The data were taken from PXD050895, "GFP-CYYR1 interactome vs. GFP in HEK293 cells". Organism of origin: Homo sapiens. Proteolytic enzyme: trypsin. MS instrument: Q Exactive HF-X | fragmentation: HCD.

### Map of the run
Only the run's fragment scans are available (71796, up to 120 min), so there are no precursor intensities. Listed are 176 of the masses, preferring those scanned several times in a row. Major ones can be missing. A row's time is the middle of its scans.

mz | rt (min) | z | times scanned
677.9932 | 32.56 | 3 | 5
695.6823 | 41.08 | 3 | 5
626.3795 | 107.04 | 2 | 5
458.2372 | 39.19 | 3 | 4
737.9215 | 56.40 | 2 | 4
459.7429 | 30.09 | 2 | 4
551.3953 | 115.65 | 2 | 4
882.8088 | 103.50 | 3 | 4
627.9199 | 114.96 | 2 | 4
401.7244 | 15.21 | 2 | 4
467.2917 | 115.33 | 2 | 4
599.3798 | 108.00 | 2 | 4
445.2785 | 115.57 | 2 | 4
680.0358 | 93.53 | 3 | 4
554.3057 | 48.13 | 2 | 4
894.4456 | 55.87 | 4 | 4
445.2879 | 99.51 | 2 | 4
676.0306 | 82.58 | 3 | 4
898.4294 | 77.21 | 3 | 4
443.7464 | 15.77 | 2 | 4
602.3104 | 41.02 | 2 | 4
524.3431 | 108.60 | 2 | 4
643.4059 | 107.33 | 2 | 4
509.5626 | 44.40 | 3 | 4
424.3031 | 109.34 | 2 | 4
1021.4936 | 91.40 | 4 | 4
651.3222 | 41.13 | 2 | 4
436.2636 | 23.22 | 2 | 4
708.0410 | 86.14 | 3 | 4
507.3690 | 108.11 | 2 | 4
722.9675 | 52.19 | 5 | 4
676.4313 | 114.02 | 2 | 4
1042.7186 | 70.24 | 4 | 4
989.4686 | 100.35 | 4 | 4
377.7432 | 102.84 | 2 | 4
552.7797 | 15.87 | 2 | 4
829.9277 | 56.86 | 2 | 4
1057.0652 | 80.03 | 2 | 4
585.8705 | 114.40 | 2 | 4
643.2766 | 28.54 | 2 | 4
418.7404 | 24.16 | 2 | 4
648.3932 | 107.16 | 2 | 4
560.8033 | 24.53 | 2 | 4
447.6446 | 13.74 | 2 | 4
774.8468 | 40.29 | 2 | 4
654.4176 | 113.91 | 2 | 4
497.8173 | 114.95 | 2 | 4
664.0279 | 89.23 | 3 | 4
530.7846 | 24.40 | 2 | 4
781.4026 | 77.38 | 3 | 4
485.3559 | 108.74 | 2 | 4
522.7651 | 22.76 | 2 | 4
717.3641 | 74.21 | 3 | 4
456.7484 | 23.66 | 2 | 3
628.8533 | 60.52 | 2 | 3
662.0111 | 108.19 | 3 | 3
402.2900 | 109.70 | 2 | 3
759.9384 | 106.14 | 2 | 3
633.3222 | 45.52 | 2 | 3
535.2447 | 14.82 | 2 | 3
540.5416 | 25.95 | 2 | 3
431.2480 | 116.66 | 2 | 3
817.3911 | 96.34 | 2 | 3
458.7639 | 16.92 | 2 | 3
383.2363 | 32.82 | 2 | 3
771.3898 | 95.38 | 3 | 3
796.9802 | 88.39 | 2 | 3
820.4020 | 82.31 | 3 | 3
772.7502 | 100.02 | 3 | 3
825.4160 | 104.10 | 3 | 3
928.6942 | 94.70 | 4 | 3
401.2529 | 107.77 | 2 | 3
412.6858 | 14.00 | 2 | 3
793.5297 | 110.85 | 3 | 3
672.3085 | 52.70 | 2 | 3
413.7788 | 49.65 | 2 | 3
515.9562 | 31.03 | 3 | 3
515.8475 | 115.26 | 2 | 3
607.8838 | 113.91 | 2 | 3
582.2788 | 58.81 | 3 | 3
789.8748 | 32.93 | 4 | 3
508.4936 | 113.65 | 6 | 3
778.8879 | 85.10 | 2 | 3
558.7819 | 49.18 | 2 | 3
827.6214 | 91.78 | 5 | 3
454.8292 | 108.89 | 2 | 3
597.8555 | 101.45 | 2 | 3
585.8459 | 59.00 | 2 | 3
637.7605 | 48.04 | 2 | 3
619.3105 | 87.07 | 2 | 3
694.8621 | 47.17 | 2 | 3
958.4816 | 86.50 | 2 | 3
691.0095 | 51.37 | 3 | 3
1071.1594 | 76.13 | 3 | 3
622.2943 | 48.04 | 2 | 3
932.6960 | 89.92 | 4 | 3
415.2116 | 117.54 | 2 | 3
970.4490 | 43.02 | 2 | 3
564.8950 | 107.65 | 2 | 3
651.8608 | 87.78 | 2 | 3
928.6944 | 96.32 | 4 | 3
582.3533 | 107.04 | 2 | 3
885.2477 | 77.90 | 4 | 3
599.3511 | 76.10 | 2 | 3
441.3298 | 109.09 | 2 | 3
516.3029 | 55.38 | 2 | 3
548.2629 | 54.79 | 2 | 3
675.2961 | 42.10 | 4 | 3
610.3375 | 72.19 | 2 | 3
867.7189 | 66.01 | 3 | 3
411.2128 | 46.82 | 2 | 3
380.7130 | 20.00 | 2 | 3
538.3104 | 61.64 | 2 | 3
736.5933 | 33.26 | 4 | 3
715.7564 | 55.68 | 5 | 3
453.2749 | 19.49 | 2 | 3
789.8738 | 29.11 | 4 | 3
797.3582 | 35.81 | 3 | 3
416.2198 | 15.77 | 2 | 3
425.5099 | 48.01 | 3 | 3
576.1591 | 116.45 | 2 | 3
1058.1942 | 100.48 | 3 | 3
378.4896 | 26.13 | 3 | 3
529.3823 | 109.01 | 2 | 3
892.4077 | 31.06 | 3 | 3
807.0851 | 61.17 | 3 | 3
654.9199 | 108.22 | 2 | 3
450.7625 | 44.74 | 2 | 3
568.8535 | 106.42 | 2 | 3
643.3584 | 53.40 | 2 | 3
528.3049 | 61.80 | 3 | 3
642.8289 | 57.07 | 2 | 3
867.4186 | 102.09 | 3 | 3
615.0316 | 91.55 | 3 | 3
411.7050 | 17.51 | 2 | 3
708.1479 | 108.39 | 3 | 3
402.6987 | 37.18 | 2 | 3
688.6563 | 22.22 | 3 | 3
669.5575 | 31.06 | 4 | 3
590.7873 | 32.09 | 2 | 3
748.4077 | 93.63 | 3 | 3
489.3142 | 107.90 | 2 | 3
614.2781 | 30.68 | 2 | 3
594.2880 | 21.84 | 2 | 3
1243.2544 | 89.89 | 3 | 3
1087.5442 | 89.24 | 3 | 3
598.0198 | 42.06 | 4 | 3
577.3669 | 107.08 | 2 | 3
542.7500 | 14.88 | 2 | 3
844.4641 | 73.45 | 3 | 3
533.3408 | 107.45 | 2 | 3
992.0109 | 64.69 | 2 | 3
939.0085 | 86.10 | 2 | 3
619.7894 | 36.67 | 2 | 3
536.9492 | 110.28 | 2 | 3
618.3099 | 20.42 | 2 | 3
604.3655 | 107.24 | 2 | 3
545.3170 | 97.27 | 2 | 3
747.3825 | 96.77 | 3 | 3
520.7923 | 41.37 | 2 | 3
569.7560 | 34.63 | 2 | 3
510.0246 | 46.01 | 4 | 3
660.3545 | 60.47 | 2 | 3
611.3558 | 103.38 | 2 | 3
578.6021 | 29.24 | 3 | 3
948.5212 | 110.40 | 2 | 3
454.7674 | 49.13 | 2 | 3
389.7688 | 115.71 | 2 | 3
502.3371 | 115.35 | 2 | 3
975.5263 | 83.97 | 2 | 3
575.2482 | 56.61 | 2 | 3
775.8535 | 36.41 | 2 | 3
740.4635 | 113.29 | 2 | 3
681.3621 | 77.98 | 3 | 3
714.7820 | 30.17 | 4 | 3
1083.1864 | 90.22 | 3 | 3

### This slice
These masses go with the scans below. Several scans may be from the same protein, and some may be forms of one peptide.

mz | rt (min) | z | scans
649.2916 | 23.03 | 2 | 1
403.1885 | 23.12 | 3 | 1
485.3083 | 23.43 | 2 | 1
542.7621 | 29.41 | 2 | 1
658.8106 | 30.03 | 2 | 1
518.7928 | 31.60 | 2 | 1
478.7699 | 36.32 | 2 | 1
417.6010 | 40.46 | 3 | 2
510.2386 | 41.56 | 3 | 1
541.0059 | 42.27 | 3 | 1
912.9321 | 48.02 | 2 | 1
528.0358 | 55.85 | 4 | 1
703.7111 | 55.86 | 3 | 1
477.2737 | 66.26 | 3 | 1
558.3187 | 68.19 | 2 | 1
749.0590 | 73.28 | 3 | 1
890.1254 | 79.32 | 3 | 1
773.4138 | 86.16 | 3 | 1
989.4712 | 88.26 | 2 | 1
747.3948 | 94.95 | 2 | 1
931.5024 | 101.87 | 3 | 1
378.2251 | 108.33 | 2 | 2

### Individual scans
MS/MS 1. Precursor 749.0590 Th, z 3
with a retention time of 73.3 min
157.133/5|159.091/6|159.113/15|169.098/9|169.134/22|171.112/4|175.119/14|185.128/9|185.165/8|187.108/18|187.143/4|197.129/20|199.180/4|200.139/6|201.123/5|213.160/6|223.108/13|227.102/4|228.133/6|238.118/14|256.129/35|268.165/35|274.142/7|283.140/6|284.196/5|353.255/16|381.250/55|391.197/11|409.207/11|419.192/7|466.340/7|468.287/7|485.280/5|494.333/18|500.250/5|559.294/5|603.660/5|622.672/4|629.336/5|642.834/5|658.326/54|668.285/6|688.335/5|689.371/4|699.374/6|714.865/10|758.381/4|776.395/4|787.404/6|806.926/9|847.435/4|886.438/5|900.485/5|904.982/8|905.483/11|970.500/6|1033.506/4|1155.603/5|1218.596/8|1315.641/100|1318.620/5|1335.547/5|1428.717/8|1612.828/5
Peak identities:
157.133,int(AL-CO)
159.113,a2
169.098,b2-H2O
169.134,int(PV-CO)
171.112,int(VA)
175.119,y1
185.128,int(AL)
187.108,b2
197.129,int(PV)
256.129,b3-H2O
268.165,int(PVA)
274.142,b3
283.140,int(PGQ)
284.196,int(VAL)
381.250,int(PVAL)
419.192,b4-H2O
494.333,int(PVALI)
629.336,y4
658.326,y10^2
714.865,y11^2
758.381,y5
806.926,y13^2
886.438,y6
904.982,y15^2
905.483,y15^2 iso1
1033.506,y7
1218.596,y9
1315.641,y10
1428.717,y11
1612.828,y13
Peptide: VSSYPVALIPGQFQEYYKR
Match probability: 99%

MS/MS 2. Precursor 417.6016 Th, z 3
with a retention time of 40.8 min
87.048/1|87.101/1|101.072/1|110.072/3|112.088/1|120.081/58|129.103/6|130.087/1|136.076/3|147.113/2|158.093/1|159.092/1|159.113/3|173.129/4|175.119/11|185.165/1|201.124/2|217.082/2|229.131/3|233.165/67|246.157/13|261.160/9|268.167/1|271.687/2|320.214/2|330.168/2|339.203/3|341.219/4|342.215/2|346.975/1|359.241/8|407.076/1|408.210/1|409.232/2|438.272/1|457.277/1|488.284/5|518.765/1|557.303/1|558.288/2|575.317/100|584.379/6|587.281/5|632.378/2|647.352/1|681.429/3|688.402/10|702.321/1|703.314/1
Peak identities:
101.072,Imm-Q
129.103,y1-H2O
130.087,y1-NH3
147.113,y1
159.113,y3^2
341.219,y7^2
457.277,b4
584.379,y6
681.429,y7
Peptide: LKQSLPPGLAVK
Match probability: 90%

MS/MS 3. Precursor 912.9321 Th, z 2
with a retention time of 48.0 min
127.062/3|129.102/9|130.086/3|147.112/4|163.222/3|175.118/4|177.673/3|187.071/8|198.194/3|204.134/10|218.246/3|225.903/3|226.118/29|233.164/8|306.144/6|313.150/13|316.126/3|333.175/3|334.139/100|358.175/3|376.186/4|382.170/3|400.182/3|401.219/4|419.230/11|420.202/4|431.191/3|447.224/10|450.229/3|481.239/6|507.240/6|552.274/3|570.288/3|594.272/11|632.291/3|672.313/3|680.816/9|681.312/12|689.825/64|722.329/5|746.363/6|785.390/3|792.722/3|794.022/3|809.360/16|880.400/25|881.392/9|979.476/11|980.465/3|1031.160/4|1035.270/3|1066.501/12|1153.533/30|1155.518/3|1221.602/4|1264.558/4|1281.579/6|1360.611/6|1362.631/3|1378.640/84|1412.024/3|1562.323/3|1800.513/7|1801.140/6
Peak identities:
129.102,y1-H2O
130.086,y1-NH3
147.112,y1
187.071,b2
204.134,y2
226.118,int(PQ)
306.144,a3
313.150,int(PQS)
316.126,b3-H2O
333.175,y3
334.139,b3
376.186,int(DFL)
400.182,int(PQSS)
419.230,a4
420.202,y4
447.224,b4
507.240,y5
570.288,int(PQSSVA)
594.272,y6
632.291,y13-H2O^2
680.816,y14-H2O^2
681.312,y14-NH3^2
689.825,y14^2
722.329,y7
746.363,y15^2
809.360,y8
880.400,y9
979.476,y10
1066.501,y11
1153.533,y12
1264.558,y13-NH3
1281.579,y13
1378.640,y14
Peptide: ADFLPQSSVASQSSSEGK
Match probability: 99%

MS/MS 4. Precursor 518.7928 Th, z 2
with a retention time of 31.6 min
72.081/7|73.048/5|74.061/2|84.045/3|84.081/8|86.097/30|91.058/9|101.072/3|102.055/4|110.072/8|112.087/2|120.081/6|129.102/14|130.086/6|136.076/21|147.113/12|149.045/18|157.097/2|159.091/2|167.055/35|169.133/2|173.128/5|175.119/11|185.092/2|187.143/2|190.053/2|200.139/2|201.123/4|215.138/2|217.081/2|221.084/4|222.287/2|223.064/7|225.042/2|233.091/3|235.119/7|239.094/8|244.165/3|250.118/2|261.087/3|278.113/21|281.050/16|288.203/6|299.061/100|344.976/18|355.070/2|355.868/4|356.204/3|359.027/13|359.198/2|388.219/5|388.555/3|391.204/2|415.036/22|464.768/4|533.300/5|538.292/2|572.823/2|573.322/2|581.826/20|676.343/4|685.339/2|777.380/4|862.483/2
Peak identities:
72.081,Imm-V
74.061,Imm-T
84.081,Imm-K-NH3
86.097,Imm-L/I
112.087,Imm-R-NH3
120.081,Imm-F
129.102,y1-H2O
130.086,y1-NH3
147.113,y1
391.204,y7^2
676.343,b6
777.380,b7
862.483,y8-H2O
Peptide: RVSFADTIK
Match probability: 90%

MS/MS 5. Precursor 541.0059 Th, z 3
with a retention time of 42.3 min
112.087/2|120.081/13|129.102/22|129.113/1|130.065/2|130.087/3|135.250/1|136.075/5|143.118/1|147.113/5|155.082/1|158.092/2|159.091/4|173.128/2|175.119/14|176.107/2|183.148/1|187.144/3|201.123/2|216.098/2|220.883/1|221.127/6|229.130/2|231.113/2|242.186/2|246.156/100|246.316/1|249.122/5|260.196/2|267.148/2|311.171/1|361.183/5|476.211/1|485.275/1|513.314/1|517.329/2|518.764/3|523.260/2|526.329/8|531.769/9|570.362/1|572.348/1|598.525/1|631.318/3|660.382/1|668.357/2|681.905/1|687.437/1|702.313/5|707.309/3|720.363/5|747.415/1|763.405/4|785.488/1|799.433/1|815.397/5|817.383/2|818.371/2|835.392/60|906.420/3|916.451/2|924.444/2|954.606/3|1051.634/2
Relative to scan 2, this peptide measures about 370.21 Da heavier. The peaks in common include that scan's y1. Shifted by that mass, divided by the ion's charge: that scan's y6 to 954.606 (y9 here), y7 to 1051.634 (y10 here), y7^2 to 526.329 (y10^2 here).
Peak identities:
129.102,y1-H2O
130.087,y1-NH3
147.113,y1
242.186,b2
260.196,y2
517.329,y4
526.329,y10^2
570.362,b5
681.905,y13-NH3^2
687.437,y6
954.606,y9
1051.634,y10
Peptide: LKQSLPPGLAVKELK
Match probability: 90%

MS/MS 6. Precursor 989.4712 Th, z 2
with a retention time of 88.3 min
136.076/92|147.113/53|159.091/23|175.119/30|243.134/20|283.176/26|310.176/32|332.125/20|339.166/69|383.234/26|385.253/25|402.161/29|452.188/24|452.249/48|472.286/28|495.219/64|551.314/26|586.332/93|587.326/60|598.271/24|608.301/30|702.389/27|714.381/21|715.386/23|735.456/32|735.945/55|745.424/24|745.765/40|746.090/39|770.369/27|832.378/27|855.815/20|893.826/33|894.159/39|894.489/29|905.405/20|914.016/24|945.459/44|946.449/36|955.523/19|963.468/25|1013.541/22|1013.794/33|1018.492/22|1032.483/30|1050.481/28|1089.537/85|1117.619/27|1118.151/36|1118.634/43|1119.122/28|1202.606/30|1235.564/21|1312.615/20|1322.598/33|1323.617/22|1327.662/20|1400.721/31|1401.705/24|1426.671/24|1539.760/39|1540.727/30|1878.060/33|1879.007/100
Peak identities:
147.113,y1
159.091,Imm-W
452.249,b5-H2O
1235.564,y12
1322.598,y13
Peptide: TSLPAWSAAMDAGLEAMQK
Match probability: 60%

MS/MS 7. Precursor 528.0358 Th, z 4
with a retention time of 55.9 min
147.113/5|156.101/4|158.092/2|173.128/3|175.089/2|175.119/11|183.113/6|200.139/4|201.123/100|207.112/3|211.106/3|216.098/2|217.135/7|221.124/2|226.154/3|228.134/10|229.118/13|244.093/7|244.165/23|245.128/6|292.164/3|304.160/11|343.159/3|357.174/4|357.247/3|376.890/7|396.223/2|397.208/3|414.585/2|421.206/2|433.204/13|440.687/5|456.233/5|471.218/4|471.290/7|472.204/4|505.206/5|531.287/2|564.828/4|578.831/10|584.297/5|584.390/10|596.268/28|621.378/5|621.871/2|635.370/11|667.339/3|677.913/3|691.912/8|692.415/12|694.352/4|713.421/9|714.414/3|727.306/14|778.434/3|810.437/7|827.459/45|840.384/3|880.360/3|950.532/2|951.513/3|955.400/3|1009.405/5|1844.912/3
Peak identities:
158.092,y1-NH3
175.119,y1
211.106,b3^2
292.164,b2
304.160,y2
421.206,b3
433.204,y3
578.831,b9^2
596.268,y4
635.370,b10^2
691.912,b11^2
692.415,b11^2 iso1
727.306,y5
840.384,y6
Peptide: YKELLKHPFILMYEER
Match probability: 99%
Looks chimeric with: DINELNLPK [z=2] - y1 147.113, b2 229.118, y2 244.165, b3 343.159, y3 357.247, y4 471.290, b4 472.204, y6 713.421, y7 827.459

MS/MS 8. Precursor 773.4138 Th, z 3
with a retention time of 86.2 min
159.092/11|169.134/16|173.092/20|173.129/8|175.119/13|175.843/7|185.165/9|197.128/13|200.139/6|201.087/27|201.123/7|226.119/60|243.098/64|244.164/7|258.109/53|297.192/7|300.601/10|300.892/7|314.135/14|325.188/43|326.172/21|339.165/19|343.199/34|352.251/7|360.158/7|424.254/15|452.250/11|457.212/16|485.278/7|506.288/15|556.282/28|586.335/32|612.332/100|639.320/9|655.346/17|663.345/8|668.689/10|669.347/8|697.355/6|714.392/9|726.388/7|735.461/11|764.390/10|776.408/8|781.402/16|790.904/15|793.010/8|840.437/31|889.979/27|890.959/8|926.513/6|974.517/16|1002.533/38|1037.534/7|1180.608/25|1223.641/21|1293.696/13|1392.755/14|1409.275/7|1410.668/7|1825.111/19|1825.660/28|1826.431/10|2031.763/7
Peak identities:
173.092,a2
201.087,b2
258.109,b3
735.461,y6
974.517,y18^2
1180.608,y11
1293.696,y12
1392.755,y13
Peptide: AEGIPVEMVVIGDDSAFTVLKK
Match probability: 90%

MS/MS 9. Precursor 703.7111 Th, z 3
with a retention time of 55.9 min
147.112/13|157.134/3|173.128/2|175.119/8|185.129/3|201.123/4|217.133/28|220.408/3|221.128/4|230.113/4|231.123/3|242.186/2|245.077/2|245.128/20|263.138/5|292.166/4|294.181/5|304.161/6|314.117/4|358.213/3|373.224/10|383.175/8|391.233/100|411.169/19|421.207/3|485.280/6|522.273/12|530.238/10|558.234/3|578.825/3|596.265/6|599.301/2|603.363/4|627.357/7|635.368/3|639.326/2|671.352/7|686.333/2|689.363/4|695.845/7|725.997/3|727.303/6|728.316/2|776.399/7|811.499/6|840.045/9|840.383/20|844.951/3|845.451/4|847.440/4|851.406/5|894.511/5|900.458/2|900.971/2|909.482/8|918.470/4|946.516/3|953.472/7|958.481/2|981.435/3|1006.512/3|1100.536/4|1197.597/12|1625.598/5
Same neutral mass as scan 7, at another charge and at about the same time. The peaks in common include that scan's b3, b9^2, b10^2, y1, y2, y4, y5 and y6.
Peak identities:
175.119,y1
292.166,b2
304.161,y2
358.213,int(PFI)
421.207,b3
578.825,b9^2
596.265,y4
599.301,y9^2
635.368,b10^2
727.303,y5
840.383,y6
844.951,y13^2
845.451,y13^2 iso1
894.511,b7-H2O
900.971,y14-NH3^2
909.482,y14^2
953.472,y7
1100.536,y8
1197.597,y9
Peptide: YKELLKHPFILMYEER
Match probability: 99%

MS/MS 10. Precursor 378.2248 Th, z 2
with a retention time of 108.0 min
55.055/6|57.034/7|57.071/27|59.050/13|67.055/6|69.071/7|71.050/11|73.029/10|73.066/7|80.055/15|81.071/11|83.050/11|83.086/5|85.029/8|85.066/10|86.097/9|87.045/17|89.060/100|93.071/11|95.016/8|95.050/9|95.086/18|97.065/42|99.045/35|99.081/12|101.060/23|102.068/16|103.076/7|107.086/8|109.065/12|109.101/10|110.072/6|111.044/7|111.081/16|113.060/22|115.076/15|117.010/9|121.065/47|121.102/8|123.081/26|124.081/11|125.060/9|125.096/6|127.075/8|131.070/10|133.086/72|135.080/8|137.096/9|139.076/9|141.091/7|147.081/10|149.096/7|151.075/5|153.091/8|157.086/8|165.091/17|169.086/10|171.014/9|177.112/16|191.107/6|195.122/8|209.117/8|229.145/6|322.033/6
Peak identities: nothing assigned
Peptide: unidentified

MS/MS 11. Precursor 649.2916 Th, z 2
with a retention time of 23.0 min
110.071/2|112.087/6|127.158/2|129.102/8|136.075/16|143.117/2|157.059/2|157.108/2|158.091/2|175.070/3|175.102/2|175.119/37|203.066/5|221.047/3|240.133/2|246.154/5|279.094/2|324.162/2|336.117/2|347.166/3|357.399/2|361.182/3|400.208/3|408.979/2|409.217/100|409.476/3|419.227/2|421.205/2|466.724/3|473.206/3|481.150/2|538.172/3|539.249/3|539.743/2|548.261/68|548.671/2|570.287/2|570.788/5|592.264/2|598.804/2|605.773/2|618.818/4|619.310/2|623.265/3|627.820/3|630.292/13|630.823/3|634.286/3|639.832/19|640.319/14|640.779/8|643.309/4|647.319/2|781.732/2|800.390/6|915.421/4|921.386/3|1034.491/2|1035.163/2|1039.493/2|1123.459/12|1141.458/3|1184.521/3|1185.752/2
Peak identities:
112.087,Imm-R-NH3
136.075,Imm-Y
157.108,y1-H2O
158.091,y1-NH3
175.070,a2
175.119,y1
203.066,b2
279.094,int(DY)
324.162,y6^2
336.117,int(YDG)
347.166,y3
400.208,y8-H2O^2
409.217,y8^2
466.724,y9^2
481.150,b4
538.172,b5
539.249,y10-H2O^2
539.743,y10-NH3^2
548.261,y10^2
605.773,y11^2
630.292,y6-NH3
640.779,prec-NH3^2
647.319,y6
800.390,y8-NH3
915.421,y9-NH3
1123.459,b11
Peptide: SDYDGIGSRGDR
Match probability: 99%

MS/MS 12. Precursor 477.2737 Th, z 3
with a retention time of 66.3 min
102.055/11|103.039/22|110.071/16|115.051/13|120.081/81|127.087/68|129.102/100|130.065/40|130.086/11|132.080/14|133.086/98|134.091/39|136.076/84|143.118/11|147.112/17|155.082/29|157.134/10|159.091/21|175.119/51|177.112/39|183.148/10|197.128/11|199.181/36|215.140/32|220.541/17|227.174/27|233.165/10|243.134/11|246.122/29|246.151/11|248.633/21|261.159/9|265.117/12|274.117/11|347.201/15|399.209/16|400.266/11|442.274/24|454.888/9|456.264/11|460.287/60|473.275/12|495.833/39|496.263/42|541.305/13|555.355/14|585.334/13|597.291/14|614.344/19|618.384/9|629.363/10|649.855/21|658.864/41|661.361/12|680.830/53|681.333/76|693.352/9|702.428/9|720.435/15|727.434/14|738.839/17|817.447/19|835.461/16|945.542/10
Peak identities:
102.055,Imm-E
120.081,Imm-F
175.119,y1
215.140,a2
243.134,b2
246.151,y2
347.201,y3
442.274,y4-H2O
460.287,y4
473.275,y8^2
555.355,y5-H2O
585.334,y10-H2O^2
649.855,y11-H2O^2
658.864,y11^2
693.352,b6-NH3
702.428,y6-H2O
720.435,y6
817.447,y7
945.542,y8
Peptide: IEEIKD[Dehydrated]FLLTAR
Match probability: 75%
Lower-ranked matches: IEE[Dehydrated]IKDFLLTAR (prob. 5%)
Same sequence; the site is what is uncertain.

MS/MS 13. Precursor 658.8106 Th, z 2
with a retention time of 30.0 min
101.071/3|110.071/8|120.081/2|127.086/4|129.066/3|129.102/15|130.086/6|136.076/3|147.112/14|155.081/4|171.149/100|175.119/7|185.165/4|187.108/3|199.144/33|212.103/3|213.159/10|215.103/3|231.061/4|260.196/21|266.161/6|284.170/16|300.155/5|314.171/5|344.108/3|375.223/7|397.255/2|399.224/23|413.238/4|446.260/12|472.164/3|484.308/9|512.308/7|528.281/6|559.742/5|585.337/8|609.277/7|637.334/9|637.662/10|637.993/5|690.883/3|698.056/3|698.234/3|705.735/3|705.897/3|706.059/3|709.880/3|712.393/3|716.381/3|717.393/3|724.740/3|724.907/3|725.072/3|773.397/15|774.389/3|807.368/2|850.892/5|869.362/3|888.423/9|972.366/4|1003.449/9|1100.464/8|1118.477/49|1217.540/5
Peak identities:
110.071,Imm-H
129.102,y1-H2O
130.086,y1-NH3
147.112,y1
171.149,a2
187.108,int(VD-CO)
199.144,b2
215.103,int(VD)
231.061,int(DD)
266.161,y2-H2O
284.170,y2
314.171,b3
397.255,y3
559.742,y10^2
585.337,y5
609.277,y11^2
716.381,y6
773.397,y7
888.423,y8
1003.449,y9
1100.464,y10-H2O
1118.477,y10
1217.540,y11
Peptide: VVDDDGMTSLHK
Match probability: 99%

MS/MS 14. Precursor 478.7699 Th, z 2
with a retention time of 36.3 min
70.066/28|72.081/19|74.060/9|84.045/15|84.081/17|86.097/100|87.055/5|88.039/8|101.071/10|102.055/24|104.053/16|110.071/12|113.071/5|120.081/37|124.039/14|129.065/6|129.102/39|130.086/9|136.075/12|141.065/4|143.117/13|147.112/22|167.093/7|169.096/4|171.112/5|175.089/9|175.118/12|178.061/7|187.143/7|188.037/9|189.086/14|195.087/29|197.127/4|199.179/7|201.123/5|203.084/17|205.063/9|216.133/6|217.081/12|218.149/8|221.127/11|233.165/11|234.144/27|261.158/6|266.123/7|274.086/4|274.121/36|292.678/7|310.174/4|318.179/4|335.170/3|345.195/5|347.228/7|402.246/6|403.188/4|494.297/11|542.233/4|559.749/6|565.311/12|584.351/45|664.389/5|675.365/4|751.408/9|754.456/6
Peak identities:
70.066,Imm-P
72.081,Imm-V
104.053,Imm-M
175.089,a2
175.118,y1
203.084,b2
274.121,b3
292.678,y6^2
584.351,y6
754.456,y8
Peptide: MAAVPVAAAR
Match probability: 90%

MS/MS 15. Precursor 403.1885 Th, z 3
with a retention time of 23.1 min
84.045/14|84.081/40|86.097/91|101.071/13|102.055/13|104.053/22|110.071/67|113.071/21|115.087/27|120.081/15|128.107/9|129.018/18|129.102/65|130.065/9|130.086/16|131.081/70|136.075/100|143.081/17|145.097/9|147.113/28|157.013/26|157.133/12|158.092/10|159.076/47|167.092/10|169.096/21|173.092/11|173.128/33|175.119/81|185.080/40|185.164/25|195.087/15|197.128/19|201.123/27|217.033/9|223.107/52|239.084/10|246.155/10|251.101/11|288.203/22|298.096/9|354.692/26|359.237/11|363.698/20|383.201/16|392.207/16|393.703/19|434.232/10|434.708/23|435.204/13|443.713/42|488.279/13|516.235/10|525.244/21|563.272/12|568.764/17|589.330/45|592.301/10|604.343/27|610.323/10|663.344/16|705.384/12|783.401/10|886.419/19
Peak identities:
84.045,Imm-E-H2O
86.097,Imm-L/I
102.055,Imm-E
110.071,Imm-H
131.081,a2
136.075,Imm-Y
158.092,y1-NH3
159.076,b2
167.092,int(GH-CO)
175.119,y1
195.087,int(GH)
223.107,int(SY-CO)
246.155,y2
251.101,int(SY)
298.096,int(CGH)
354.692,y6-H2O^2
359.237,y3
363.698,y6^2
383.201,y7-H2O^2
392.207,y7^2
434.708,y8-H2O^2
435.204,y8-NH3^2
443.713,y8^2
488.279,y4
516.235,y9-H2O^2
525.244,y9^2
568.764,y10^2
589.330,y5
783.401,y7
886.419,y8
Peptide: ASYCGHTEIAR
Match probability: 99%

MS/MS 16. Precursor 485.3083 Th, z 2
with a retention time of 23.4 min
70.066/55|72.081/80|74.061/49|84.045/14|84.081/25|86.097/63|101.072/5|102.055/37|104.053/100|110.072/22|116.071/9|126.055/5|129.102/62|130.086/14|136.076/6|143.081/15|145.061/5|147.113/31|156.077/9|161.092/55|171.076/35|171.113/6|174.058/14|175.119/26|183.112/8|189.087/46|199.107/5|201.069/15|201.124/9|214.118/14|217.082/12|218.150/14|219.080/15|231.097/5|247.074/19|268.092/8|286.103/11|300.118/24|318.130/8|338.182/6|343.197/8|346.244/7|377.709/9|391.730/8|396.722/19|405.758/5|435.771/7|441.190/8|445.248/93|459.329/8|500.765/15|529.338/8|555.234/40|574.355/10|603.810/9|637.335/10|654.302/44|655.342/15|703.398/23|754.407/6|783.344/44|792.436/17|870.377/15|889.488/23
Peak identities:
70.066,Imm-P
72.081,Imm-V
84.081,Imm-K-NH3
129.102,y1-H2O
130.086,y1-NH3
147.113,y1
214.118,b2
435.771,y8^2
529.338,y5
Peptide: VNVKPSVVK
Match probability: 45%
Looks chimeric with: TSEVNCYR [z=2] - y1 175.119, b2 189.087, b3 318.130, y2 338.182, y3 441.190, y4 555.234, y5 654.302, y6 783.344, y7 870.377

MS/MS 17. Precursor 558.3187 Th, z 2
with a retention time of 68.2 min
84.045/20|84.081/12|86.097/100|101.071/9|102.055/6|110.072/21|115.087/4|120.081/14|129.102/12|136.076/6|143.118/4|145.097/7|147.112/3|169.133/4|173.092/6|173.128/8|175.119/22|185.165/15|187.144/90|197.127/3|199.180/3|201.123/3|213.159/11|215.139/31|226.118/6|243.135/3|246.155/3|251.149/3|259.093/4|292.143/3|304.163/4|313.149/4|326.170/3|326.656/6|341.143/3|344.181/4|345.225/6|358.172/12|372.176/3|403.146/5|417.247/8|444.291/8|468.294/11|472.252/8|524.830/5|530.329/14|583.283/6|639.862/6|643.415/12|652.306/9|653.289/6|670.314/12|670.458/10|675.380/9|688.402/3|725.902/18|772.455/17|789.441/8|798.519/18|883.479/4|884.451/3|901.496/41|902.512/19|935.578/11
Peak identities:
84.045,Imm-E-H2O
86.097,Imm-L/I
102.055,Imm-E
175.119,y1
187.144,a2
197.127,b2-H2O
215.139,b2
243.135,int(LE)
259.093,int(EE)
304.163,y2
326.170,b3-H2O
344.181,b3
372.176,int(LEE)
417.247,y3
530.329,y4
643.415,y5
772.455,y6
883.479,y7-H2O
901.496,y7
Peptide: TLEEILLER
Match probability: 99%
Looks chimeric with: KNDPQSITADDLHQLLVVAR [z=4] - y2 246.155, y3 345.225, b3 358.172, y4 444.291, b5 583.283, b6 670.314, y6 670.458, y7 798.519, b8 884.451, y8 935.578

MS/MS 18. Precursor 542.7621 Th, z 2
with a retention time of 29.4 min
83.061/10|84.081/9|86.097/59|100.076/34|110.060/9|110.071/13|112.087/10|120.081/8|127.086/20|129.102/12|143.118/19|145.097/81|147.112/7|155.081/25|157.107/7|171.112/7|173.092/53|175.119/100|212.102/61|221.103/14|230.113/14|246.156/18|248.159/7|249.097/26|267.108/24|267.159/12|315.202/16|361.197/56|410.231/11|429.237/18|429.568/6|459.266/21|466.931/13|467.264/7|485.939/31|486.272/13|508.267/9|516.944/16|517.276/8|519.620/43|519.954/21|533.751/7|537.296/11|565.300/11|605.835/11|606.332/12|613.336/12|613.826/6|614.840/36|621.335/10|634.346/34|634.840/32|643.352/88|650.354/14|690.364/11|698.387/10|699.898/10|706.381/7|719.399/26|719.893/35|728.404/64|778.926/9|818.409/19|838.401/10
Peak identities:
86.097,Imm-L/I
110.071,Imm-H
112.087,Imm-R-NH3
157.107,y1-H2O
175.119,y1
249.097,b2-H2O
267.108,b2
361.197,y2
533.751,prec-H2O^2
818.409,y6
Peptide: EHQTLDWR
Match probability: 98%

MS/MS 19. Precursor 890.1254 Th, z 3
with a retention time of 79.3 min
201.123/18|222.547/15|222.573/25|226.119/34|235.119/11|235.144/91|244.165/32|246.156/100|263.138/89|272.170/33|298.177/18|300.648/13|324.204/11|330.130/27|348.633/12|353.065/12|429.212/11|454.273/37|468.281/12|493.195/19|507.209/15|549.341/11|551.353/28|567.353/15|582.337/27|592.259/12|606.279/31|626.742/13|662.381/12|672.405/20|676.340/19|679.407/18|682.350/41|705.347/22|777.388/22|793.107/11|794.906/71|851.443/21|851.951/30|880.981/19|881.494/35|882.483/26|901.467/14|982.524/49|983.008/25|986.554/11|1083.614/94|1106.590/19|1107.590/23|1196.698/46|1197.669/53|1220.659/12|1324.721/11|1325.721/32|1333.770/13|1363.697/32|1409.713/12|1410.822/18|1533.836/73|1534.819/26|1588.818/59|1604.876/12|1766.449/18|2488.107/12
Peak identities:
235.144,a2
244.165,y2
263.138,b2
330.130,int(VDD)
493.195,int(YVDD)
507.209,int(DDIY)
551.353,y5
592.259,b5
662.381,y6-NH3
679.407,y6
682.350,y12^2
705.347,b6
794.906,y14^2
851.443,y15^2
851.951,y15^2 iso1
982.524,y9
1363.697,y12
1588.818,y14
Peptide: VYVDDIYVIPQPHFSTDQPPLPK
Match probability: 90%

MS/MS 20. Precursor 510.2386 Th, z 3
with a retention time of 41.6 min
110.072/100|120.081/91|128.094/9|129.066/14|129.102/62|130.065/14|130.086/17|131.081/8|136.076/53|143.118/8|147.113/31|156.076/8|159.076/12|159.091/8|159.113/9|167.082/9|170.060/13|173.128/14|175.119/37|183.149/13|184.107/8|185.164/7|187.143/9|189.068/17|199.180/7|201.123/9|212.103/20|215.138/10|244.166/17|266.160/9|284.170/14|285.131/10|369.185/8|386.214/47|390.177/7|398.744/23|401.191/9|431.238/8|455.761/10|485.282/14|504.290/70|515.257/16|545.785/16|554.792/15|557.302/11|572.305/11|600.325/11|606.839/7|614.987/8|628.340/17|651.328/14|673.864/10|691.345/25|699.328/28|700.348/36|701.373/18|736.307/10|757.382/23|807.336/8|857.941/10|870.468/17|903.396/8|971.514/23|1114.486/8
Peak identities:
110.072,Imm-H
120.081,Imm-F
129.102,y1-H2O
130.086,y1-NH3
136.076,Imm-Y
147.113,y1
189.068,b2
266.160,y2-H2O
284.170,y2
431.238,y3
651.328,y5
699.328,y12^2
736.307,b6
807.336,b7
Peptide: MGFRDEAAGYFHK
Match probability: 99%
Looks chimeric with: MGAYHTIELEPNR [z=3] - y1 175.119, y3 386.214, y4 515.257, y5 628.340, y6 757.382, y7 870.468, b8 903.396, y8 971.514

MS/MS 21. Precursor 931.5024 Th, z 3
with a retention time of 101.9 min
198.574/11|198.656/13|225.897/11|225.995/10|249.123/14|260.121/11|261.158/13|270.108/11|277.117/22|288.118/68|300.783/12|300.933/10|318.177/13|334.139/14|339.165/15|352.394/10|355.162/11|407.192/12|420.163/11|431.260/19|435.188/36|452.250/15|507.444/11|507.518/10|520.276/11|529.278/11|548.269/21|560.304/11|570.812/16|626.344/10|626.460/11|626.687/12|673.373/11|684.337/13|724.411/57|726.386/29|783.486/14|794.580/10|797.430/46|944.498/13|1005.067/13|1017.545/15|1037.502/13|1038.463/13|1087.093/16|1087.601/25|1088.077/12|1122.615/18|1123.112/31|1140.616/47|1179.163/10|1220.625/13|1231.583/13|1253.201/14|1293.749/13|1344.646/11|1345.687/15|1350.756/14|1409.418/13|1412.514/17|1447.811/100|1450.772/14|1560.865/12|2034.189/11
Peak identities:
249.123,int(EF-CO)
260.121,a3
261.158,y2
270.108,b3-H2O
277.117,int(EF)
288.118,b3
318.177,y3
334.139,int(GEF)
355.162,int(PEQ)
407.192,a4
431.260,y4
435.188,b4
520.276,a5
548.269,b5
560.304,y5
570.812,y10^2
724.411,y13^2
1005.067,y18-H2O^2
1087.601,y19^2
1122.615,y10-H2O
1123.112,y20^2
1140.616,y10
1253.201,y22^2
1345.687,b12
1350.756,y12
1447.811,y13
Peptide: TGEFLAFQ[Deamidated]TVHLPPLPEQLLELGNK
Match probability: 70%
Lower-ranked matches: TGEFLAFQTVHLPPLPEQLLELGNK at M+1 (prob. 15%)
The 1 Da shift has two readings: isotope or deamidation.

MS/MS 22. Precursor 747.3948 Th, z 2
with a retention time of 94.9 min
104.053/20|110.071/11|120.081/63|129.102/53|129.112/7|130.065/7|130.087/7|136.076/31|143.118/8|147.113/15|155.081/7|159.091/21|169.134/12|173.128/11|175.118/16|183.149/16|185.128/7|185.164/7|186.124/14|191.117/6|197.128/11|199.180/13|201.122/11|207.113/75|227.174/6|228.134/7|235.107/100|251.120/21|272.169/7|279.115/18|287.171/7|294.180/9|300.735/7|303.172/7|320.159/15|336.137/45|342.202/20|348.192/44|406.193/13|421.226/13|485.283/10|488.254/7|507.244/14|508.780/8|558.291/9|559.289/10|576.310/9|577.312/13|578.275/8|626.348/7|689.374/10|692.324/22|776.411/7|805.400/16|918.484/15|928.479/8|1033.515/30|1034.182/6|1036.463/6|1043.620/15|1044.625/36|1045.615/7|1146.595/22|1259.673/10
Peak identities:
120.081,Imm-F
186.124,int(GK)
199.180,int(LL-CO)
207.113,a2
227.174,int(LL)
228.134,int(LN)
235.107,b2
287.171,int(TGK)
342.202,int(LLD)
348.192,b3
406.193,y4
507.244,y5
558.291,b5-H2O
576.310,b5
578.275,y6
689.374,b6
692.324,y7
805.400,y8
918.484,y9
1033.515,y10
1146.595,y11
1259.673,y12
Peptide: SFLLDLLNATGKDS
Match probability: 99%

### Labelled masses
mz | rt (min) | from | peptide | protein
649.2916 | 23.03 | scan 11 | SDYDGIGSRGDR | DDX3X
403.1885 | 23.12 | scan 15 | ASYCGHTEIAR | ANKRD39
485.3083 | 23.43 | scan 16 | VNVKPSVVK (only a guess) | ZC3H11A, if the peptide is right
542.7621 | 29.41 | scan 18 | EHQTLDWR | PDCD2
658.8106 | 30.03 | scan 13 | VVDDDGMTSLHK | ANKRD39
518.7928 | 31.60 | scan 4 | RVSFADTIK | KNL1
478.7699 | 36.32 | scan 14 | MAAVPVAAAR | CYREN
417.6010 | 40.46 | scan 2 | LKQSLPPGLAVK | RPL38
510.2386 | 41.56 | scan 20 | MGFRDEAAGYFHK | PRMT9
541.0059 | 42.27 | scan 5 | LKQSLPPGLAVKELK | RPL38
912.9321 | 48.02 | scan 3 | ADFLPQSSVASQSSSEGK | PJA1
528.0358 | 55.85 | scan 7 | YKELLKHPFILMYEER | MAP2K4
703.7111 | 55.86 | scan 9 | YKELLKHPFILMYEER | MAP2K4
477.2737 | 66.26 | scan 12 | IEEIKD[Dehydrated]FLLTAR (uncertain) | RPL38, if the peptide is right
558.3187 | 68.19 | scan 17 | TLEEILLER | ZC3H11A
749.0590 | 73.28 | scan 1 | VSSYPVALIPGQFQEYYKR | PHF10
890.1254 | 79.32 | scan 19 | VYVDDIYVIPQPHFSTDQPPLPK | KNL1
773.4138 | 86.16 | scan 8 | AEGIPVEMVVIGDDSAFTVLKK | TKFC
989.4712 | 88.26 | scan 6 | TSLPAWSAAMDAGLEAMQK (uncertain) | TKFC, if the peptide is right
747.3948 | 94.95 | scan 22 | SFLLDLLNATGKDS | DDX3X
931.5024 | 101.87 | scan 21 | TGEFLAFQ[Deamidated]TVHLPPLPEQLLELGNK (uncertain) | KNL1, if the peptide is right
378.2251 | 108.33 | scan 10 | unknown | -

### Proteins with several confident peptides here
- Scans 2 and 5: 2 peptides of Large ribosomal subunit protein eL38 (RPL38, P63173). These scans cover residues 56-70 of its 70 residues. Scan 12 may belong here too.
- Scans 4 and 19: 2 peptides of Outer kinetochore KNL1 complex subunit KNL1 (KNL1, Q8NG31). These scans cover residues 58-66 and 1458-1480 of its 2342 residues. Scan 21 may belong here too.
- Scans 11 and 22: 2 peptides of ATP-dependent RNA helicase DDX3X (DDX3X, O00571). These scans cover residues 102-113 and 429-442 of its 662 residues.
- Scans 13 and 15: 2 peptides of Ankyrin repeat domain-containing protein 39 (ANKRD39, Q53RE8). These scans cover residues 104-114 and 125-136 of its 183 residues.